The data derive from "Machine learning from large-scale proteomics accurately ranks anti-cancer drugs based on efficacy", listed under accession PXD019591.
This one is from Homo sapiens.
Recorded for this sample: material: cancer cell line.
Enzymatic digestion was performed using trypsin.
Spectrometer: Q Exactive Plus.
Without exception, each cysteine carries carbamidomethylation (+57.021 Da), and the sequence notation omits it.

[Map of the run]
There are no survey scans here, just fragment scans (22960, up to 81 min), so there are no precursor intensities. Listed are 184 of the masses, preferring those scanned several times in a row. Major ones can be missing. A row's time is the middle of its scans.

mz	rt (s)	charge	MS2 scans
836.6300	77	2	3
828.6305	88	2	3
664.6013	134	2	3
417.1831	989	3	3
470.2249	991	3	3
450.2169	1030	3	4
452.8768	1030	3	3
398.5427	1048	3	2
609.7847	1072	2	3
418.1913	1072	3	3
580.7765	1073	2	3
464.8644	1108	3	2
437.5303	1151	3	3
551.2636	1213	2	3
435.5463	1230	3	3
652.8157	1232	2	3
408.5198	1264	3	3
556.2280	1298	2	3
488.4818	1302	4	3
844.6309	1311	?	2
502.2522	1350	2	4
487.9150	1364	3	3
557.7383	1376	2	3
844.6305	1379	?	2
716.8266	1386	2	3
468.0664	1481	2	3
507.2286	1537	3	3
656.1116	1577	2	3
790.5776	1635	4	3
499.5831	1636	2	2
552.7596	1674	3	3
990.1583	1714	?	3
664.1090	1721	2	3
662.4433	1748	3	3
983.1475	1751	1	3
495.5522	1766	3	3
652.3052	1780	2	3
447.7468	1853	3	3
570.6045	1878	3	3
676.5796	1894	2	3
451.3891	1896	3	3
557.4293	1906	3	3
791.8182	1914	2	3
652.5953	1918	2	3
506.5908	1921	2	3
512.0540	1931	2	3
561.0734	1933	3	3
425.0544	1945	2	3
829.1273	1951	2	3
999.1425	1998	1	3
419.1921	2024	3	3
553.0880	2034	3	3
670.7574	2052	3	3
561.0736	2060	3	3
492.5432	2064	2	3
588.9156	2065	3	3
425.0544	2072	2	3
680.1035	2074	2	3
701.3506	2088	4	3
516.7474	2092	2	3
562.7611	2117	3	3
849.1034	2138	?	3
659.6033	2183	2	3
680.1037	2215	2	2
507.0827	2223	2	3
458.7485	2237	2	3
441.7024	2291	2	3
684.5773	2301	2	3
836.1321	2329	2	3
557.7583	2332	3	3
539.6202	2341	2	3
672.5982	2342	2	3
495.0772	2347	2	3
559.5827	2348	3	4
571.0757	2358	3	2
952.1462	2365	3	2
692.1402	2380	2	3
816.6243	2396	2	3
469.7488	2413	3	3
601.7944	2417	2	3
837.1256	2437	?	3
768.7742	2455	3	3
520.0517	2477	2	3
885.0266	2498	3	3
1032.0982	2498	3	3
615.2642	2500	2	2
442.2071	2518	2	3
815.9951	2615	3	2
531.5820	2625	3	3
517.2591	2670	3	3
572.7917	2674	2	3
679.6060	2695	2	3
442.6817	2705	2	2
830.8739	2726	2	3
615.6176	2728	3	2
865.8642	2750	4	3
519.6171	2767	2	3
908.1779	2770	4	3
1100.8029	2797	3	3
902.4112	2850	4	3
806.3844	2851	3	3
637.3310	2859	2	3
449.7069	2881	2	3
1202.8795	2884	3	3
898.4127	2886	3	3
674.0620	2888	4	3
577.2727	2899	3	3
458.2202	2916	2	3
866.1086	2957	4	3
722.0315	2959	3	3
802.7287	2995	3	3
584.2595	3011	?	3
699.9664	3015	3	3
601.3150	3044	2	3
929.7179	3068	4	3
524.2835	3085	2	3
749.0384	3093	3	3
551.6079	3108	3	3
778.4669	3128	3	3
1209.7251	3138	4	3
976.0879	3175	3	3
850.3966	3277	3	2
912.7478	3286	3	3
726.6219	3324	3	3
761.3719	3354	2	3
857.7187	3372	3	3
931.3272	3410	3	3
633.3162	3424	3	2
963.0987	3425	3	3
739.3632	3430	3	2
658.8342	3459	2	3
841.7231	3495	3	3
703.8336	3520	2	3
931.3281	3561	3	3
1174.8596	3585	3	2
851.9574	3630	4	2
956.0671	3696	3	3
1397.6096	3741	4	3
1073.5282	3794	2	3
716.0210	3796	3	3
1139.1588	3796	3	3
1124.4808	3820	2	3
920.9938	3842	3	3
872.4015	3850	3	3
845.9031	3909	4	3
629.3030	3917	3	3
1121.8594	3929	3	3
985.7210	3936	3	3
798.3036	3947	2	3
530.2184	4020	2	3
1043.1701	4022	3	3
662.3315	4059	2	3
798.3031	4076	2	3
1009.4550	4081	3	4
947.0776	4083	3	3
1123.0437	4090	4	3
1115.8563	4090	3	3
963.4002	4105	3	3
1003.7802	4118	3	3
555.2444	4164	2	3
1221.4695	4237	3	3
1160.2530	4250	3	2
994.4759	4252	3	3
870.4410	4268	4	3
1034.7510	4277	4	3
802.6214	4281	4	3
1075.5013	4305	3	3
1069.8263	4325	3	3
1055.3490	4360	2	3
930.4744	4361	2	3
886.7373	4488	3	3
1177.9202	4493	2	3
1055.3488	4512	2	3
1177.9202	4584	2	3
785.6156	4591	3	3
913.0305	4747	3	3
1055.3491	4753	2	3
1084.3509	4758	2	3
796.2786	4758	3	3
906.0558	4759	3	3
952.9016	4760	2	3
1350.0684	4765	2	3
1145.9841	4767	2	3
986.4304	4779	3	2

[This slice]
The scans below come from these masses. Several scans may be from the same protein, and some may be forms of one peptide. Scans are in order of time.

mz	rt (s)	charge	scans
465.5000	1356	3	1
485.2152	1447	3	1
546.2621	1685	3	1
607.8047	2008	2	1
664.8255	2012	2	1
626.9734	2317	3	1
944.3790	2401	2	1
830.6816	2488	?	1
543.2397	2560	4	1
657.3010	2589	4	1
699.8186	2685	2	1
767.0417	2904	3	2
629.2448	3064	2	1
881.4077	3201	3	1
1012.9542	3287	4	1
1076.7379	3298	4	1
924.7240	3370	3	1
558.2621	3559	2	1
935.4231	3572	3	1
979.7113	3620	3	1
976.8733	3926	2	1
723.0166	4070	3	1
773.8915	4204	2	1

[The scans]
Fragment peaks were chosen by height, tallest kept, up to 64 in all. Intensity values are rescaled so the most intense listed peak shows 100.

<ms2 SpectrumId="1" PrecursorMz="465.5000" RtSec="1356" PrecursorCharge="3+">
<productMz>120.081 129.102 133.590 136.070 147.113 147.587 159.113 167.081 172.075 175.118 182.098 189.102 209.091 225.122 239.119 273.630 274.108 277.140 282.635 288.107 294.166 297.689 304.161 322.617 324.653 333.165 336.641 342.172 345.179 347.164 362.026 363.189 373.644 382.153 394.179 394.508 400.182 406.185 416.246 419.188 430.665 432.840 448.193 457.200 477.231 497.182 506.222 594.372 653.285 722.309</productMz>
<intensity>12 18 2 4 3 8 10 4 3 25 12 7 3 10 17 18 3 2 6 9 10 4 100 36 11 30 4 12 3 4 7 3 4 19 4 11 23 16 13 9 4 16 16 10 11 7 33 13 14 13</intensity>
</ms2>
First choice: HRS[Phospho]NS[Phospho]FSDER
Posterior probability: 98%
From: Neuroblast differentiation-associated protein AHNAK (AHNAK, Q09666)
Assigned peaks:
* 175.118 = y1
* 304.161 = y2
* 419.188 = y3
* 506.222 = y4
* 653.285 = y5
* 294.166 = b2
* 147.587 = b2++
* 288.107 = b4++
* 722.309 = y6-H3PO4
* 277.140 = b2-NH3
* 363.189 = b3-H3PO4
* 182.098 = b3-H3PO4++
* 477.231 = b4-H3PO4
* 239.119 = b4-H3PO4++
* 322.617 = b5-H3PO4++
* 497.182 = b8-H3PO4++
* 432.840 = p-H3PO4+++
* 120.081 = imm(F)

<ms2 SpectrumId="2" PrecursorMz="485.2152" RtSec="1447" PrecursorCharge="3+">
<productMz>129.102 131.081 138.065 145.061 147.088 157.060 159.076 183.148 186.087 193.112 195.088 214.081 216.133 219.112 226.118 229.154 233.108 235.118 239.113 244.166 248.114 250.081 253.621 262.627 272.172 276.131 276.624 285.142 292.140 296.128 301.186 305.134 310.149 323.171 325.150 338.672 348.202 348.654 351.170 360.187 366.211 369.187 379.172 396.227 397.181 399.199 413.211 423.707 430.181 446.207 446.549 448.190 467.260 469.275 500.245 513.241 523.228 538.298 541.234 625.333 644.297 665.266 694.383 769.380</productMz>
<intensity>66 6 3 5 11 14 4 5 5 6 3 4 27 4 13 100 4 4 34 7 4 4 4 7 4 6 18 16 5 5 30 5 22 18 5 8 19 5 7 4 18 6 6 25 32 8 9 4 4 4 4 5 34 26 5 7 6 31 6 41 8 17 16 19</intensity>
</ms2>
First choice: SKS[Phospho]QSSGSSATHPI
Posterior probability: 60%
Runners-up: SKSQS[Phospho]SGSSATHPI, probability 20%; SKSQSS[Phospho]GSSATHPI, probability 10%
From: Insulin receptor substrate 2 (IRS2, Q9Y4H2)
Assigned peaks (first sequence):
* 229.154 = y2
* 366.211 = y3
* 467.260 = y4
* 538.298 = y5
* 625.333 = y6
* 769.380 = y8
* 216.133 = b2
* 348.202 = y3-H2O
* 413.211 = b4-H3PO4
* 500.245 = b5-H3PO4
* 644.297 = b7-H3PO4
* 292.140 = int ATH-H2O
* 310.149 = int ATH
* 397.181 = int SATH

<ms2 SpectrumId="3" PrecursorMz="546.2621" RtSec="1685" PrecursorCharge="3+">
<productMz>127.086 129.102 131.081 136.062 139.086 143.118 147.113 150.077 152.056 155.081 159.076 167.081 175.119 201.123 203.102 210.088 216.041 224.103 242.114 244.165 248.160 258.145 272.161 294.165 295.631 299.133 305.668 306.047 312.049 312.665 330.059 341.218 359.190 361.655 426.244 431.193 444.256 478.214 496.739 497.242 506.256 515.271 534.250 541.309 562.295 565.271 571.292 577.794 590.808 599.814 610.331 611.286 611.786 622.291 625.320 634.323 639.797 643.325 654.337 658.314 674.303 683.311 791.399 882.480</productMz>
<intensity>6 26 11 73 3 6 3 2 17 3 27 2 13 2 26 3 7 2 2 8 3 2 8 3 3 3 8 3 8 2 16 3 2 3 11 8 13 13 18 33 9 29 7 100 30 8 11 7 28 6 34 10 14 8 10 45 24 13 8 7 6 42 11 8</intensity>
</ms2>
First choice: TGLSGPGSGSKS[Phospho]PPATR
Posterior probability: 98%
From: Protein capicua homolog (CIC, Q96RK0)
Assigned peaks:
* 175.119 = y1
* 444.256 = y4
* 541.309 = y5
* 534.250 = y10++
* 611.286 = y12++
* 639.797 = y13++
* 683.311 = y14++
* 159.076 = b2
* 272.161 = b3
* 359.190 = b4
* 426.244 = y4-H2O
* 610.331 = y6-H3PO4
* 305.668 = y6-H3PO4++
* 882.480 = y9-H3PO4
* 562.295 = y12-H3PO4++
* 590.808 = y13-H3PO4++
* 634.323 = y14-H3PO4++
* 674.303 = y14-H2O++
* 131.081 = a2
* 244.165 = a3
* 127.086 = int GP-CO
* 155.081 = int GP
* 201.123 = int LS
* 224.103 = int SGP-H2O
* 242.114 = int SGP
* 258.145 = int GLS
* 299.133 = int SGPG
* 611.786 = y12++ M+1

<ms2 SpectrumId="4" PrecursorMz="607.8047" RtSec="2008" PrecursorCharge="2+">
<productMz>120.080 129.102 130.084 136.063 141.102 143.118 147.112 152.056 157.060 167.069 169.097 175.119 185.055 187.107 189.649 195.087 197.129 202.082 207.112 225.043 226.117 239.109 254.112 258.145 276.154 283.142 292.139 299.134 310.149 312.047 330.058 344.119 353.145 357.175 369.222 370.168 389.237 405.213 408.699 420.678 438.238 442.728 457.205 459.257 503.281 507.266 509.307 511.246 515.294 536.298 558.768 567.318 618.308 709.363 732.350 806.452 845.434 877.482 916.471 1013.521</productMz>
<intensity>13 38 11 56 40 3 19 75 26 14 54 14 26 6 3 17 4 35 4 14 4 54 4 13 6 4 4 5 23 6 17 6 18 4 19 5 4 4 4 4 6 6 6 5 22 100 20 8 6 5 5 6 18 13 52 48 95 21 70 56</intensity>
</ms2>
First choice: SNPALNDNLEK
Posterior probability: 99%
From: Chloride intracellular channel protein 1 (CLIC1, O00299)
Assigned peaks:
* 147.112 = y1
* 276.154 = y2
* 389.237 = y3
* 503.281 = y4
* 618.308 = y5
* 732.350 = y6
* 845.434 = y7
* 916.471 = y8
* 1013.521 = y9
* 507.266 = y9++
* 202.082 = b2
* 299.134 = b3
* 370.168 = b4
* 129.102 = y1-H2O
* 130.084 = y1-NH3
* 258.145 = y2-H2O
* 185.055 = b2-NH3
* 353.145 = b4-NH3
* 141.102 = int PA-CO
* 169.097 = int PA
* 344.119 = int NDN
* 357.175 = int NLE
* 457.205 = int LNDN
* 511.246 = int PALND

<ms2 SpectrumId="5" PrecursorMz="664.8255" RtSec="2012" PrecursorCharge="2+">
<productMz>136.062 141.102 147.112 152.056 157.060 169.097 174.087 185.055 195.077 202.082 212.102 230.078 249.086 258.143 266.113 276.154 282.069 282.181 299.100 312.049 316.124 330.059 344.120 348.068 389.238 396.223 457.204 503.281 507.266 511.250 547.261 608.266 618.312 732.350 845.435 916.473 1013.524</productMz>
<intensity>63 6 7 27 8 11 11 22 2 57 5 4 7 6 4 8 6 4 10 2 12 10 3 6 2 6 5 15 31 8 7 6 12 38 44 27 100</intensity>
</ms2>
Compared with scan 4, this peptide measures about 114.04 Da heavier. Shared peaks include that scan's y3, y4, y5, y6, y7, y8, y9 and y9++. Shifted by that mass: that scan's b2 to 316.124 (b3 here).
First choice: NSNPALNDNLEK
Posterior probability: 99%
From: Chloride intracellular channel protein 1 (CLIC1, O00299)
Assigned peaks:
* 147.112 = y1
* 276.154 = y2
* 389.238 = y3
* 503.281 = y4
* 618.312 = y5
* 732.350 = y6
* 845.435 = y7
* 916.473 = y8
* 1013.524 = y9
* 507.266 = y9++
* 202.082 = b2
* 316.124 = b3
* 258.143 = y2-H2O
* 185.055 = b2-NH3
* 299.100 = b3-NH3
* 174.087 = a2
* 141.102 = int PA-CO
* 169.097 = int PA
* 212.102 = int NP
* 230.078 = int ND
* 282.181 = int PAL
* 344.120 = int NDN
* 396.223 = int NPAL
* 457.204 = int LNDN
* 511.250 = int PALND

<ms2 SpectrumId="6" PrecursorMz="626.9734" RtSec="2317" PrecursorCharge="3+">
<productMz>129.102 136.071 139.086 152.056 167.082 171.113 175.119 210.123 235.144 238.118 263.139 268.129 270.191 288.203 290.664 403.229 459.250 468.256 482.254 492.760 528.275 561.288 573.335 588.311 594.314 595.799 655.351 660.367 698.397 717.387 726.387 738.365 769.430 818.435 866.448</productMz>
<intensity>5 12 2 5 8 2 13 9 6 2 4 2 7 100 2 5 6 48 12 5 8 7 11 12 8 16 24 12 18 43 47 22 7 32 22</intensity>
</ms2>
First choice: RLPSGSGAAS[Phospho]PTGSAVDIR
Posterior probability: 99%
From: Neuroblast differentiation-associated protein AHNAK (AHNAK, Q09666)
Assigned peaks:
* 175.119 = y1
* 288.203 = y2
* 403.229 = y3
* 573.335 = y5
* 660.367 = y6
* 717.387 = y7
* 818.435 = y8
* 270.191 = b2
* 655.351 = b7
* 726.387 = b8
* 492.760 = y10-H3PO4++
* 528.275 = y11-H3PO4++
* 290.664 = b6-H2O++
* 866.448 = b10-H3PO4
* 482.254 = b11-H3PO4++
* 561.288 = b13-H3PO4++
* 698.397 = a8
* 594.314 = p-H3PO4+++
* 171.113 = int AV

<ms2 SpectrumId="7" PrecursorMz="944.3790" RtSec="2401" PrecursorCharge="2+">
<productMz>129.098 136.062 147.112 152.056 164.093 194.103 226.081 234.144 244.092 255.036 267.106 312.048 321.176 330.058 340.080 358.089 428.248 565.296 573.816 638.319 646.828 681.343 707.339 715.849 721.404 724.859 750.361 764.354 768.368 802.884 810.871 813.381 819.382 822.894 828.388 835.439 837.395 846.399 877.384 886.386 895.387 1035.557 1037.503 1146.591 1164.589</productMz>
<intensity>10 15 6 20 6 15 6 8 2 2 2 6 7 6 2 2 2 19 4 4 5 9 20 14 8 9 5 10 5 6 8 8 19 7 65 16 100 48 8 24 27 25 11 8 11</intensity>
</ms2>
First choice: SS[Phospho]SSS[Phospho]QESLNRPFSSK
Posterior probability: 65%
Runners-up: S[Phospho]SSSS[Phospho]QESLNRPFSSK, probability 25%
From: CLIP-associating protein 2 (CLASP2, O75122)
Assigned peaks (first sequence):
* 147.112 = y1
* 234.144 = y2
* 321.176 = y3
* 565.296 = y5
* 721.404 = y6
* 835.439 = y7
* 1035.557 = y9
* 1164.589 = y10
* 646.828 = y11++
* 255.036 = b2
* 1146.591 = y10-H2O
* 638.319 = y11-NH3++
* 681.343 = y12-H3PO4++
* 724.859 = y13-H3PO4++
* 768.368 = y14-H3PO4++
* 244.092 = b3-H3PO4
* 895.387 = p-H3PO4++

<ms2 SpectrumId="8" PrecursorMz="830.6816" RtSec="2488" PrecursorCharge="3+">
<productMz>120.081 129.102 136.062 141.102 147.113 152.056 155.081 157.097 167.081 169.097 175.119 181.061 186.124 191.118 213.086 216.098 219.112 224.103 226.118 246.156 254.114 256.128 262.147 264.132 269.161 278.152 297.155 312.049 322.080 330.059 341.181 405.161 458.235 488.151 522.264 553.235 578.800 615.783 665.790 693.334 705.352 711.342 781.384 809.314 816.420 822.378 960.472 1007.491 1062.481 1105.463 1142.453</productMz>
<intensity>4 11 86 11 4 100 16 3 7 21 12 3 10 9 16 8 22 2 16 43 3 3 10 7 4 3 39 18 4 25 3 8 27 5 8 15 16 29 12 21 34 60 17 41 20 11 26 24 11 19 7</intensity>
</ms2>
First choice: GGAPDPS[Phospho]PGATATPGAPAQPSS[Phospho]PDAR
Posterior probability: 65%
Runners-up: GGAPDPS[Phospho]PGATATPGAPAQPS[Phospho]SPDAR, probability 10%; GGAPDPSPGATAT[Phospho]PGAPAQPSS[Phospho]PDAR, probability 5%; GGAPDPSPGAT[Phospho]ATPGAPAQPSS[Phospho]PDAR, probability 5%
From: Zinc finger and BTB domain-containing protein 7A (ZBTB7A, O95365)
Assigned peaks (first sequence):
* 175.119 = y1
* 246.156 = y2
* 458.235 = y4
* 809.314 = y7
* 405.161 = y7++
* 1105.463 = y10
* 553.235 = y10++
* 665.790 = y13++
* 264.132 = y5-H3PO4++
* 711.342 = y7-H3PO4
* 1007.491 = y10-H3PO4
* 1062.481 = b13-H3PO4
* 1142.453 = b13-H2O
* 226.118 = int GAP
* 256.128 = int TPG
* 297.155 = int PAQ
* 322.080 = int S[Phospho]PG
* 522.264 = int PGAPAQ

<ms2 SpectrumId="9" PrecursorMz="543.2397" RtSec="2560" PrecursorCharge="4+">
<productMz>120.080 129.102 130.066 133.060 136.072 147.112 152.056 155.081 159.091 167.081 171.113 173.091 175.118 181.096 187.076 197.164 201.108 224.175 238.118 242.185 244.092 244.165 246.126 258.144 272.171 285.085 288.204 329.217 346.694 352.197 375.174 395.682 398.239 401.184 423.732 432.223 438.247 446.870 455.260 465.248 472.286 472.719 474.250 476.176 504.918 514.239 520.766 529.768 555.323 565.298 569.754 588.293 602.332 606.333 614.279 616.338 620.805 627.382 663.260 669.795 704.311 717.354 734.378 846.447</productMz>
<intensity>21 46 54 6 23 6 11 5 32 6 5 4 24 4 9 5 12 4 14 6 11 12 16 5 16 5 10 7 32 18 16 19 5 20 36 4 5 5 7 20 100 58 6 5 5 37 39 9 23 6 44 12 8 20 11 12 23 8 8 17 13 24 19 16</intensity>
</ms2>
First choice: KLSSWDQAET[Phospho]PGHT[Phospho]PSLR
Posterior probability: 99%
From: Splicing factor 3B subunit 1 (SF3B1, O75533)
Assigned peaks:
* 175.118 = y1
* 288.204 = y2
* 472.286 = y4
* 395.682 = y6++
* 472.719 = y8++
* 663.260 = y11++
* 242.185 = b2
* 329.217 = b3
* 602.332 = b5
* 717.354 = b6
* 455.260 = y4-NH3
* 555.323 = y5-H3PO4
* 346.694 = y6-H3PO4++
* 846.447 = y8-H3PO4
* 423.732 = y8-H3PO4++
* 614.279 = y11-H3PO4++
* 224.175 = b2-H2O
* 398.239 = b4-H2O
* 514.239 = b9-H2O++
* 155.081 = int PG
* 244.092 = int DQ
* 476.176 = int SSWD
* 159.091 = imm(W)

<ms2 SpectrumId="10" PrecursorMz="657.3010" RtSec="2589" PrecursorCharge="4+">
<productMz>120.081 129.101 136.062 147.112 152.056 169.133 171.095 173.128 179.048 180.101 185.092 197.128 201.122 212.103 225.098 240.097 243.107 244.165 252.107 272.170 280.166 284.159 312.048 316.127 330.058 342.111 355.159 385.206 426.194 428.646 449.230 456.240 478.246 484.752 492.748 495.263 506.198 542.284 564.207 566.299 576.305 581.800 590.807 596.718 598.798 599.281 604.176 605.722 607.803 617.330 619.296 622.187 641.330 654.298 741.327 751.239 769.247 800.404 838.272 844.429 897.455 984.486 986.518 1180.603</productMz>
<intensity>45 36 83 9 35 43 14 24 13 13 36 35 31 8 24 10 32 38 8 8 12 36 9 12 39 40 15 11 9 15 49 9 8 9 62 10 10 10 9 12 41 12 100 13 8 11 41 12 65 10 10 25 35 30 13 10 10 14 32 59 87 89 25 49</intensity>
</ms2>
First choice: HSS[Phospho]ETFSSTTTVTPVSPSFAHNPK
Posterior probability: 90%
Runners-up: HS[Phospho]SETFSSTTTVTPVSPSFAHNPK, probability 5%
From: Insulin receptor substrate 2 (IRS2, Q9Y4H2)
Assigned peaks (first sequence):
* 147.112 = y1
* 244.165 = y2
* 495.263 = y4
* 566.299 = y5
* 800.404 = y7
* 897.455 = y8
* 449.230 = y8++
* 984.486 = y9
* 492.748 = y9++
* 542.284 = y10++
* 1180.603 = y11
* 590.807 = y11++
* 641.330 = y12++
* 225.098 = b2
* 622.187 = b5
* 769.247 = b6
* 428.646 = b7++
* 129.101 = y1-H2O
* 171.095 = y3-NH3++
* 478.246 = y4-NH3
* 581.800 = y11-H2O++
* 604.176 = b5-H2O
* 751.239 = b6-H2O
* 838.272 = b7-H2O
* 564.207 = b10-H2O++
* 169.133 = int PV-CO
* 173.128 = int TV-CO
* 185.092 = int SP
* 197.128 = int PV
* 201.122 = int TV
* 212.103 = int NP
* 252.107 = int HN
* 284.159 = int PVS
* 385.206 = int TPVS
* 654.298 = int PSFAHN
* 120.081 = imm(F)

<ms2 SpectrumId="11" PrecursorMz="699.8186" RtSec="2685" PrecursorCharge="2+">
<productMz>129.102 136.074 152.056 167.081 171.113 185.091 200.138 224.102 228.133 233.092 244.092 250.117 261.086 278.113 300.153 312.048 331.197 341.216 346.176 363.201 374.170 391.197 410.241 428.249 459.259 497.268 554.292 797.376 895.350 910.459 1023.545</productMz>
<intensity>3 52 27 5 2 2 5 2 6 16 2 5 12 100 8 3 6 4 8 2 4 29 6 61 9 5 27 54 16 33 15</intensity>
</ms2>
First choice: YNLINEGS[Phospho]PPSK
Posterior probability: 99%
From: Schlafen family member 13 (SLFN13, Q68D06)
Assigned peaks:
* 331.197 = y3
* 428.249 = y4
* 895.350 = y8
* 278.113 = b2
* 391.197 = b3
* 129.102 = y1-H2O
* 410.241 = y4-H2O
* 497.268 = y5-H3PO4
* 554.292 = y6-H3PO4
* 797.376 = y8-H3PO4
* 910.459 = y9-H3PO4
* 1023.545 = y10-H3PO4
* 261.086 = b2-NH3
* 374.170 = b3-NH3
* 250.117 = a2
* 363.201 = a3
* 167.081 = int PS-H2O
* 185.091 = int PS
* 200.138 = int NL-CO
* 228.133 = int NL
* 244.092 = int NE
* 341.216 = int NLI
* 136.074 = imm(Y)

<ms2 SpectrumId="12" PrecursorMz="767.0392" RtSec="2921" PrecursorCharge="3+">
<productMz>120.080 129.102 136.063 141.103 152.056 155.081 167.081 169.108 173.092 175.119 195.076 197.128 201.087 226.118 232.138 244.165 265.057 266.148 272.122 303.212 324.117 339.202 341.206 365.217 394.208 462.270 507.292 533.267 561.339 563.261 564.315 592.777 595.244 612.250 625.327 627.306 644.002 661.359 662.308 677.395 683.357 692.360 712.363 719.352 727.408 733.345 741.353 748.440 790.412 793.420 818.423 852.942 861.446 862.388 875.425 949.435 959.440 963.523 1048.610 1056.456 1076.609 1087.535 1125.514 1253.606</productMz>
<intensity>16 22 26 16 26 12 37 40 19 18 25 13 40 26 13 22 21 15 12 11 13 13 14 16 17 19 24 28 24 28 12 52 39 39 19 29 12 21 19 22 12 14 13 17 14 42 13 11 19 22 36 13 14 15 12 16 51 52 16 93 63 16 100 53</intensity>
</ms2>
First choice: KAEAPAGPALGLPS[Phospho]PEAESGVDR
Posterior probability: 99%
From: Nuclear cap-binding protein subunit 3 (NCBP3, Q53F19)
Assigned peaks:
* 175.119 = y1
* 533.267 = y5
* 662.308 = y6
* 733.345 = y7
* 862.388 = y8
* 959.440 = y9
* 612.250 = y11++
* 625.327 = b7
* 793.420 = b9
* 963.523 = b11
* 1076.609 = b12
* 719.352 = b15++
* 1125.514 = y11-H3PO4
* 563.261 = y11-H3PO4++
* 1048.610 = a12
* 226.118 = int PAG
* 272.122 = int AEA
* 339.202 = int GPAL
* 394.208 = int PAGPA
* 507.292 = int PAGPAL

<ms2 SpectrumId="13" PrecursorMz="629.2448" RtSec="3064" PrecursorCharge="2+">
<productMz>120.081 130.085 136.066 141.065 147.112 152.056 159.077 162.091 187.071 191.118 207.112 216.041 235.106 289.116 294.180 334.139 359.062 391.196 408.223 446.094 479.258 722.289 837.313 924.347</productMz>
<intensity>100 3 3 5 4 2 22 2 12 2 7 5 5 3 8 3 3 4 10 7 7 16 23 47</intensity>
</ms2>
First choice: DAFSDY[Phospho]ANFK
Posterior probability: 99%
From: Receptor-type tyrosine-protein phosphatase alpha (PTPRA, P18433)
Assigned peaks:
* 147.112 = y1
* 294.180 = y2
* 408.223 = y3
* 479.258 = y4
* 722.289 = y5
* 837.313 = y6
* 924.347 = y7
* 187.071 = b2
* 334.139 = b3
* 130.085 = y1-NH3
* 391.196 = y3-NH3
* 159.077 = a2
* 207.112 = int FS-CO
* 235.106 = int FS
* 359.062 = int DY[Phospho]
* 446.094 = int SDY[Phospho]
* 120.081 = imm(F)
* 216.041 = imm(Y(ph))

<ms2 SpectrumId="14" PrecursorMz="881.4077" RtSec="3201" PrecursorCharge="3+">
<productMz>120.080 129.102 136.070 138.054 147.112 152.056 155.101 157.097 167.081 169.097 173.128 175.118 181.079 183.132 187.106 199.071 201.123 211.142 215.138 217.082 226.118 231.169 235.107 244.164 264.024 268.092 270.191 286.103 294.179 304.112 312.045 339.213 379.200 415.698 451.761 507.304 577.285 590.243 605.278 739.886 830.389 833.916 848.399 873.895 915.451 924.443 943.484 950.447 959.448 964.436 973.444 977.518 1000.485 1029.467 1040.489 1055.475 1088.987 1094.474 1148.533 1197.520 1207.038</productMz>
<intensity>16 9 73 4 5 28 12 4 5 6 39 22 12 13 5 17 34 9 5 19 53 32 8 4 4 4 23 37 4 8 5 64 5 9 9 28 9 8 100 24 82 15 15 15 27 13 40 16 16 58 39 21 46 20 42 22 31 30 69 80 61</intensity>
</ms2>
First choice: RLS[Phospho]PAPQLGPSSDAHTSYYSESLV
Posterior probability: 90%
From: SUN domain-containing protein 2 (SUN2, Q9UH99)
Assigned peaks:
* 231.169 = y2
* 270.191 = b2
* 605.278 = b5
* 830.389 = b7
* 415.698 = b7++
* 1000.485 = b9
* 848.399 = b16++
* 973.444 = b18++
* 339.213 = b3-H3PO4
* 507.304 = b5-H3PO4
* 451.761 = b9-H3PO4++
* 924.443 = b18-H3PO4++
* 964.436 = b18-H2O++
* 1197.520 = b22-H2O++
* 577.285 = a5
* 169.097 = int PA
* 173.128 = int SL-CO
* 199.071 = int SE-H2O
* 201.123 = int SL
* 217.082 = int SE
* 226.118 = int PQ
* 286.103 = int SES-H2O
* 304.112 = int SES

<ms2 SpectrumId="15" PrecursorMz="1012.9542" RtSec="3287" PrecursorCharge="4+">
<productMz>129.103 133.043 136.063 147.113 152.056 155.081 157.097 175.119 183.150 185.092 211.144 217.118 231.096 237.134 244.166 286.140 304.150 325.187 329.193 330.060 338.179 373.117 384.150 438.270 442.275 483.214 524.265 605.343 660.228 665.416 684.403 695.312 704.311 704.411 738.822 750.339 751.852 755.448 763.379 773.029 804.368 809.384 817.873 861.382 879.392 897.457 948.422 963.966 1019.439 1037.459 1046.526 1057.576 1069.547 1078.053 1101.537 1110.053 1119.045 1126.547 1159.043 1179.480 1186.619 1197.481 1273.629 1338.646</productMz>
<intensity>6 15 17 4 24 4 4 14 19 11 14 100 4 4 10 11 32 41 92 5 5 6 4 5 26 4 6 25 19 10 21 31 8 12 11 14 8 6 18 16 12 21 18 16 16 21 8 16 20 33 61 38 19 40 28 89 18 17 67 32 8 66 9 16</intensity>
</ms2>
First choice: EGPTDHLESACPLNLPLQNNHTAADM[Oxidation]YLS[Phospho]PVRS[Phospho]PK
Posterior probability: 50%
Runners-up: EGPTDHLESACPLNLPLQNNHTAADM[Oxidation]Y[Phospho]LSPVRS[Phospho]PK, probability 25%; EGPTDHLESACPLNLPLQNNHT[Phospho]AADM[Oxidation]YLSPVRS[Phospho]PK, probability 10%
From: Retinoblastoma-associated protein (RB1, P06400)
Assigned peaks (first sequence):
* 147.113 = y1
* 244.166 = y2
* 763.379 = y6
* 750.339 = b7
* 879.392 = b8
* 1037.459 = b10
* 1197.481 = b11
* 704.311 = b13++
* 817.873 = b15++
* 948.422 = b26+++
* 129.103 = y1-H2O
* 157.097 = y3-H3PO4++
* 665.416 = y6-H3PO4
* 1159.043 = y20-H3PO4++
* 861.382 = b8-H2O
* 1019.439 = b10-H2O
* 1179.480 = b11-H2O
* 695.312 = b13-H2O++
* 325.187 = int PLN
* 438.270 = int PLNL
* 133.043 = imm(C(cam))

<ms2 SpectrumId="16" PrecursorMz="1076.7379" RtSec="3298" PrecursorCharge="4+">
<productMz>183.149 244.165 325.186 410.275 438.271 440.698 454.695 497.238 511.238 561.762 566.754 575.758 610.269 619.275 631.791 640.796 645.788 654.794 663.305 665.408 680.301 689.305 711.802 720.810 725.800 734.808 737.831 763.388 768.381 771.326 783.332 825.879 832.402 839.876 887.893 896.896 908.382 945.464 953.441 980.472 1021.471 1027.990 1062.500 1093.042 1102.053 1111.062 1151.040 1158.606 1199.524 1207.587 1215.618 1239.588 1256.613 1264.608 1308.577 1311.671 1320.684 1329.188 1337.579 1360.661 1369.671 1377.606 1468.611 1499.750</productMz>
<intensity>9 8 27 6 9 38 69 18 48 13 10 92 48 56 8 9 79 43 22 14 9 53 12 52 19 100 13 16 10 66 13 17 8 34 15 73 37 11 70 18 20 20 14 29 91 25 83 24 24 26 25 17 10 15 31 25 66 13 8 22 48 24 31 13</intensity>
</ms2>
First choice: DREGPTDHLESACPLNLPLQNNHTAADMYLS[Phospho]PVRS[Phospho]PK
Posterior probability: 80%
Runners-up: DREGPTDHLESACPLNLPLQNNHTAADMY[Phospho]LSPVRS[Phospho]PK, probability 5%
From: Retinoblastoma-associated protein (RB1, P06400)
Assigned peaks (first sequence):
* 244.165 = y2
* 763.388 = y6
* 1337.579 = y10
* 771.326 = b7
* 908.382 = b8
* 454.695 = b8++
* 1021.471 = b9
* 511.238 = b9++
* 575.758 = b10++
* 619.275 = b11++
* 1308.577 = b12
* 654.794 = b12++
* 1468.611 = b13
* 734.808 = b13++
* 783.332 = b14++
* 839.876 = b15++
* 896.896 = b16++
* 953.441 = b17++
* 665.408 = y6-H3PO4
* 832.402 = y7-H3PO4
* 1239.588 = y10-H3PO4
* 1151.040 = y20-H3PO4++
* 1207.587 = y21-H3PO4++
* 1264.608 = y22-H3PO4++
* 1369.671 = y24-H3PO4++
* 566.754 = b10-H2O++
* 610.269 = b11-H2O++
* 645.788 = b12-H2O++
* 725.800 = b13-H2O++
* 887.893 = b16-H2O++
* 325.186 = int PLN
* 438.271 = int PLNL

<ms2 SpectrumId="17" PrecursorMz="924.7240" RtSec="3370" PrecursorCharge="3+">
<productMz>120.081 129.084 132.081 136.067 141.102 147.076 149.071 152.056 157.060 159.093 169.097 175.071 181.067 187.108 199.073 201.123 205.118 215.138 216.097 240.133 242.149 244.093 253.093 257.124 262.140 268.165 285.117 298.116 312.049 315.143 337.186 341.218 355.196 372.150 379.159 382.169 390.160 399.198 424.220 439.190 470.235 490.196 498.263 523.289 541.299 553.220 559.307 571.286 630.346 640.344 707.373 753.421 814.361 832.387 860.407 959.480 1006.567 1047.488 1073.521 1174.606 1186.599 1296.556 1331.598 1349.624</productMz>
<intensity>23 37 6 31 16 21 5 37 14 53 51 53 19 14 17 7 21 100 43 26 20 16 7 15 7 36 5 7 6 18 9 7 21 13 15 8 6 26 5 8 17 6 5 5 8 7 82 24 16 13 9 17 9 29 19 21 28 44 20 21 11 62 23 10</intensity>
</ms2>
First choice: SSSQYIESFWQS[Phospho]SQSQNFTAHDK
Posterior probability: 40%
Runners-up: SSSQYIESFWQSS[Phospho]QSQNFTAHDK, probability 35%; SSSQYIES[Phospho]FWQSSQSQNFTAHDK, probability 10%; another sequence or form, probability 15%
From: Torsin-1A-interacting protein 1 (TOR1AIP1, Q5JTV8)
Assigned peaks (first sequence):
* 262.140 = y2
* 399.198 = y3
* 470.235 = y4
* 571.286 = y5
* 832.387 = y7
* 1047.488 = y9
* 175.071 = b2
* 390.160 = b4
* 553.220 = b5
* 382.169 = y3-NH3
* 1331.598 = y12-H3PO4
* 157.060 = b2-H2O
* 244.093 = b3-H2O
* 372.150 = b4-H2O
* 147.076 = a2
* 379.159 = int SQY
* 120.081 = imm(F)
* 159.093 = imm(W)

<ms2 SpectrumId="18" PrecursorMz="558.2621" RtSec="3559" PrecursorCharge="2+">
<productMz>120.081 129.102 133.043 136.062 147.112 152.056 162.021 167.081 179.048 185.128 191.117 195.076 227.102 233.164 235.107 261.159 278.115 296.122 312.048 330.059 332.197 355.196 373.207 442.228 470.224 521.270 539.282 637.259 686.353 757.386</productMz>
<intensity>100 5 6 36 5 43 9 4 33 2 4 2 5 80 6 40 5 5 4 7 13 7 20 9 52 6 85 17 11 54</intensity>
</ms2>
First choice: FLAFPS[Phospho]PEK
Posterior probability: 99%
From: Ran GTPase-activating protein 1 (RANGAP1, P46060)
Assigned peaks:
* 147.112 = y1
* 373.207 = y3
* 637.259 = y5
* 261.159 = b2
* 332.197 = b3
* 129.102 = y1-H2O
* 355.196 = y3-H2O
* 442.228 = y4-H3PO4
* 539.282 = y5-H3PO4
* 686.353 = y6-H3PO4
* 757.386 = y7-H3PO4
* 233.164 = a2
* 185.128 = int LA
* 227.102 = int PE
* 120.081 = imm(F)

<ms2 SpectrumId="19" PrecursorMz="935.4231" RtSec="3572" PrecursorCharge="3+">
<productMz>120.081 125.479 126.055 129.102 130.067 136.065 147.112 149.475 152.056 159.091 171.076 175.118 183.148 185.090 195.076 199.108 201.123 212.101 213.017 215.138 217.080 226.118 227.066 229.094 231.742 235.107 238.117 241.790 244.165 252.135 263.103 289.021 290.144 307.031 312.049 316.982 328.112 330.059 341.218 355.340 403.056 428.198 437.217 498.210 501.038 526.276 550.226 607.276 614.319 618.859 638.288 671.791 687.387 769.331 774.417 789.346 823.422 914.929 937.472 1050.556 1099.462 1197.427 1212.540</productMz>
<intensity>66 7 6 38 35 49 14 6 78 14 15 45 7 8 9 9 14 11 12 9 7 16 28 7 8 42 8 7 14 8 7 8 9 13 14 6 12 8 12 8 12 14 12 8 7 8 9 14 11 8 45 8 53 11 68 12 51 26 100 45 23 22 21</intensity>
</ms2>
First choice: KLENEGS[Phospho]DEDIETDVLYSPQMALK
Posterior probability: 90%
From: Protein O-GlcNAcase (OGA, O60502)
Assigned peaks:
* 147.112 = y1
* 687.387 = y6
* 774.417 = y7
* 937.472 = y8
* 1050.556 = y9
* 614.319 = b5
* 1197.427 = b10
* 129.102 = y1-H2O
* 428.198 = b8-H3PO4++
* 1099.462 = b10-H3PO4
* 550.226 = b10-H3PO4++
* 1212.540 = b11-H3PO4

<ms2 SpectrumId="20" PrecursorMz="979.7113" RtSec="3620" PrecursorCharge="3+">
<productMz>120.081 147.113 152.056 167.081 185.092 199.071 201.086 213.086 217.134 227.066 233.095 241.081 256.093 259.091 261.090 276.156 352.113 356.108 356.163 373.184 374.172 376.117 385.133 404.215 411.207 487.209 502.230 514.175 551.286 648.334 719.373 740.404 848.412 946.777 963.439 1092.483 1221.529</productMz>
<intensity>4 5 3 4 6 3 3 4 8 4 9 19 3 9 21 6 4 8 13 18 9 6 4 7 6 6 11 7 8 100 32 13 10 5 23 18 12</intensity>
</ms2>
First choice: EMLMEDVGS[Phospho]EEEQEEEDEAPFQEK
Posterior probability: 99%
From: Nuclear ubiquitous casein and cyclin-dependent kinase substrate 1 (NUCKS1, Q9H1E3)
Assigned peaks:
* 147.113 = y1
* 276.156 = y2
* 404.215 = y3
* 551.286 = y4
* 648.334 = y5
* 719.373 = y6
* 848.412 = y7
* 963.439 = y8
* 1092.483 = y9
* 1221.529 = y10
* 261.090 = b2
* 374.172 = b3
* 356.163 = b3-H2O
* 487.209 = b4-H2O
* 233.095 = a2
* 201.086 = int EA
* 241.081 = int EE-H2O
* 259.091 = int EE
* 373.184 = int PFQ
* 376.117 = int MED
* 502.230 = int PFQE
* 120.081 = imm(F)

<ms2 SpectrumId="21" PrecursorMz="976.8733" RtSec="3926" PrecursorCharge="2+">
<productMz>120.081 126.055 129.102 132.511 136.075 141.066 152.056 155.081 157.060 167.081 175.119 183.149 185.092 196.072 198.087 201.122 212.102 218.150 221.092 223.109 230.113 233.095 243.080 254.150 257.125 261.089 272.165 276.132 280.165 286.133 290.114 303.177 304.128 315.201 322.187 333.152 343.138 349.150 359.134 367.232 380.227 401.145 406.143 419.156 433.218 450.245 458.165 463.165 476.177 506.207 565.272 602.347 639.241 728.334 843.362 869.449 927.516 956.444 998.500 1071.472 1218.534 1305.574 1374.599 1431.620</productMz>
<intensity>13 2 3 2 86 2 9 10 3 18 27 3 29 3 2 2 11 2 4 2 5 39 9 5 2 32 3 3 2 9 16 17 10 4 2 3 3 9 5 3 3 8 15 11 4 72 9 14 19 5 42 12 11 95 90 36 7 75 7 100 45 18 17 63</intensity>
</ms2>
First choice: EMYGS[Phospho]SFDLDYDFQR
Posterior probability: 99%
From: a variant or close relative of Heterogeneous nuclear ribonucleoproteins C1/C2 (HNRNPC, P07910)
Assigned peaks:
* 175.119 = y1
* 303.177 = y2
* 450.245 = y3
* 565.272 = y4
* 728.334 = y5
* 843.362 = y6
* 956.444 = y7
* 1071.472 = y8
* 1218.534 = y9
* 1305.574 = y10
* 261.089 = b2
* 433.218 = y3-NH3
* 1374.599 = y11-H3PO4
* 1431.620 = y12-H3PO4
* 243.080 = b2-H2O
* 406.143 = b3-H2O
* 463.165 = b4-H2O
* 233.095 = a2
* 221.092 = int YG
* 276.132 = int FQ
* 120.081 = imm(F)
* 136.075 = imm(Y)

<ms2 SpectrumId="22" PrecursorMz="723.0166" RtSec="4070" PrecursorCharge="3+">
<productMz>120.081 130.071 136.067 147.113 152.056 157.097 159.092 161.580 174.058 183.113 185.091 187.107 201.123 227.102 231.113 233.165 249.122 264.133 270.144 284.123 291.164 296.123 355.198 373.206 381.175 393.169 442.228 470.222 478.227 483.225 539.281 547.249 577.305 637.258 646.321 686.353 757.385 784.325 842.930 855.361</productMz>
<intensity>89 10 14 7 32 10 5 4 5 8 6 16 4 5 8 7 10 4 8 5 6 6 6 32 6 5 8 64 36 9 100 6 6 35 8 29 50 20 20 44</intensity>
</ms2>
Relative to scan 18, the neutral mass is about 1051.52 Da heavier. The peaks in common include that scan's y1, y3 and y5.
First choice: LSSPPPADVSTFLAFPS[Phospho]PEK
Posterior probability: 90%
From: Ran GTPase-activating protein 1 (RANGAP1, P46060)
Assigned peaks:
* 147.113 = y1
* 373.206 = y3
* 187.107 = y3++
* 637.258 = y5
* 784.325 = y6
* 855.361 = y7
* 201.123 = b2
* 355.198 = y3-H2O
* 442.228 = y4-H3PO4
* 539.281 = y5-H3PO4
* 686.353 = y6-H3PO4
* 757.385 = y7-H3PO4
* 842.930 = y16-H3PO4++
* 183.113 = b2-H2O
* 270.144 = b3-H2O
* 157.097 = int SP-CO
* 185.091 = int SP
* 227.102 = int PE
* 231.113 = int TF-H2O
* 249.122 = int TF
* 284.123 = int PAD
* 381.175 = int PPAD
* 470.222 = int PADVS
* 478.227 = int PPPAD
* 120.081 = imm(F)

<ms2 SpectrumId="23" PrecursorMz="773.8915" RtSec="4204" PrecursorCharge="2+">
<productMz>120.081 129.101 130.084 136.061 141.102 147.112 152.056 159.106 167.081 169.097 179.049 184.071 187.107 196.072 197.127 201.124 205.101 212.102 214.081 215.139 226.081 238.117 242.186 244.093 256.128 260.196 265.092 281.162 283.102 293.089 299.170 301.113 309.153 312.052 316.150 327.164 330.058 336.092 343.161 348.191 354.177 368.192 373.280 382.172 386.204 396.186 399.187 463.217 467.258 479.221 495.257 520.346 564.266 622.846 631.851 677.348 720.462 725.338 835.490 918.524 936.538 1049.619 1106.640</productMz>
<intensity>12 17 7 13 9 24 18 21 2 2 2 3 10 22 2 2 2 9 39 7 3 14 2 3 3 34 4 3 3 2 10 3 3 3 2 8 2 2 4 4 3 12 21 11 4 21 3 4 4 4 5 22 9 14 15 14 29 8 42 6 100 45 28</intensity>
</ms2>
First choice: VSS[Phospho]SGLTDSLFILK
Posterior probability: 85%
Runners-up: VSSS[Phospho]GLTDSLFILK, probability 10%
From: DENN domain-containing protein 1B (DENND1B, Q6P3S1)
Assigned peaks (first sequence):
* 147.112 = y1
* 260.196 = y2
* 373.280 = y3
* 520.346 = y4
* 720.462 = y6
* 835.490 = y7
* 936.538 = y8
* 1049.619 = y9
* 1106.640 = y10
* 187.107 = b2
* 129.101 = y1-H2O
* 130.084 = y1-NH3
* 242.186 = y2-H2O
* 918.524 = y8-H2O
* 631.851 = y12-H3PO4++
* 169.097 = b2-H2O
* 256.128 = b3-H3PO4
* 336.092 = b3-H2O
* 343.161 = b4-H3PO4
* 197.127 = int LT-H2O
* 201.124 = int SL
* 215.139 = int LT
* 316.150 = int DSL
* 348.191 = int SLF
* 463.217 = int DSLF
* 120.081 = imm(F)

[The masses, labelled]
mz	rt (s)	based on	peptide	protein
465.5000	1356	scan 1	HRS[Phospho]NS[Phospho]FSDER	AHNAK
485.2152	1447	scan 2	SKS[Phospho]QSSGSSATHPI (site uncertain)	IRS2
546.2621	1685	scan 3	TGLSGPGSGSKS[Phospho]PPATR	CIC
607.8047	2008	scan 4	SNPALNDNLEK	CLIC1
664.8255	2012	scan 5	NSNPALNDNLEK	CLIC1
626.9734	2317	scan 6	RLPSGSGAAS[Phospho]PTGSAVDIR	AHNAK
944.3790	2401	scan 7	SS[Phospho]SSS[Phospho]QESLNRPFSSK (site uncertain)	CLASP2
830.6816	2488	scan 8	GGAPDPS[Phospho]PGATATPGAPAQPSS[Phospho]PDAR (site uncertain)	ZBTB7A
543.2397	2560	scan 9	KLSSWDQAET[Phospho]PGHT[Phospho]PSLR	SF3B1
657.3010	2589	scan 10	HSS[Phospho]ETFSSTTTVTPVSPSFAHNPK (site uncertain)	IRS2
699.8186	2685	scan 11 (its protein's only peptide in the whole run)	YNLINEGS[Phospho]PPSK	SLFN13 (rests on one peptide)
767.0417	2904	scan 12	KAEAPAGPALGLPS[Phospho]PEAESGVDR	NCBP3
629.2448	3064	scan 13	DAFSDY[Phospho]ANFK	PTPRA
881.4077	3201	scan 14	RLS[Phospho]PAPQLGPSSDAHTSYYSESLV	SUN2
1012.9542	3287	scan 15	EGPTDHLESACPLNLPLQNNHTAADM[Oxidation]YLS[Phospho]PVRS[Phospho]PK (site uncertain)	RB1
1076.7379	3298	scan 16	DREGPTDHLESACPLNLPLQNNHTAADMYLS[Phospho]PVRS[Phospho]PK (site uncertain)	RB1
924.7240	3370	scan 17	SSSQYIESFWQS[Phospho]SQSQNFTAHDK (site uncertain)	TOR1AIP1
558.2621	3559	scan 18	FLAFPS[Phospho]PEK	RANGAP1
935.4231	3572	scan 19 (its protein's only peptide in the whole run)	KLENEGS[Phospho]DEDIETDVLYSPQMALK	OGA (rests on one peptide)
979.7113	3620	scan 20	EMLMEDVGS[Phospho]EEEQEEEDEAPFQEK	NUCKS1
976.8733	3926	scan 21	EMYGS[Phospho]SFDLDYDFQR	a variant or close relative of HNRNPC
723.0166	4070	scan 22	LSSPPPADVSTFLAFPS[Phospho]PEK	RANGAP1
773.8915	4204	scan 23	VSS[Phospho]SGLTDSLFILK (site uncertain)	DENND1B

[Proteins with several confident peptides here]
- Scans 1 and 6: 2 peptides of Neuroblast differentiation-associated protein AHNAK (AHNAK, Q09666). These scans cover residues 207-225 and 5778-5787 of its 5890 residues.
- Scans 2 and 10: 2 peptides of Insulin receptor substrate 2 (IRS2, Q9Y4H2). These scans cover residues 304-317 and 1147-1170 of its 1338 residues.
- Scans 4 and 5: 2 peptides of Chloride intracellular channel protein 1 (CLIC1, O00299). These scans cover residues 120-131 of its 241 residues.
- Scans 15 and 16: 2 peptides of Retinoblastoma-associated protein (RB1, P06400). These scans cover residues 578-614 of its 928 residues.
- Scans 18 and 22: 2 peptides of Ran GTPase-activating protein 1 (RANGAP1, P46060). These scans cover residues 426-445 of its 587 residues.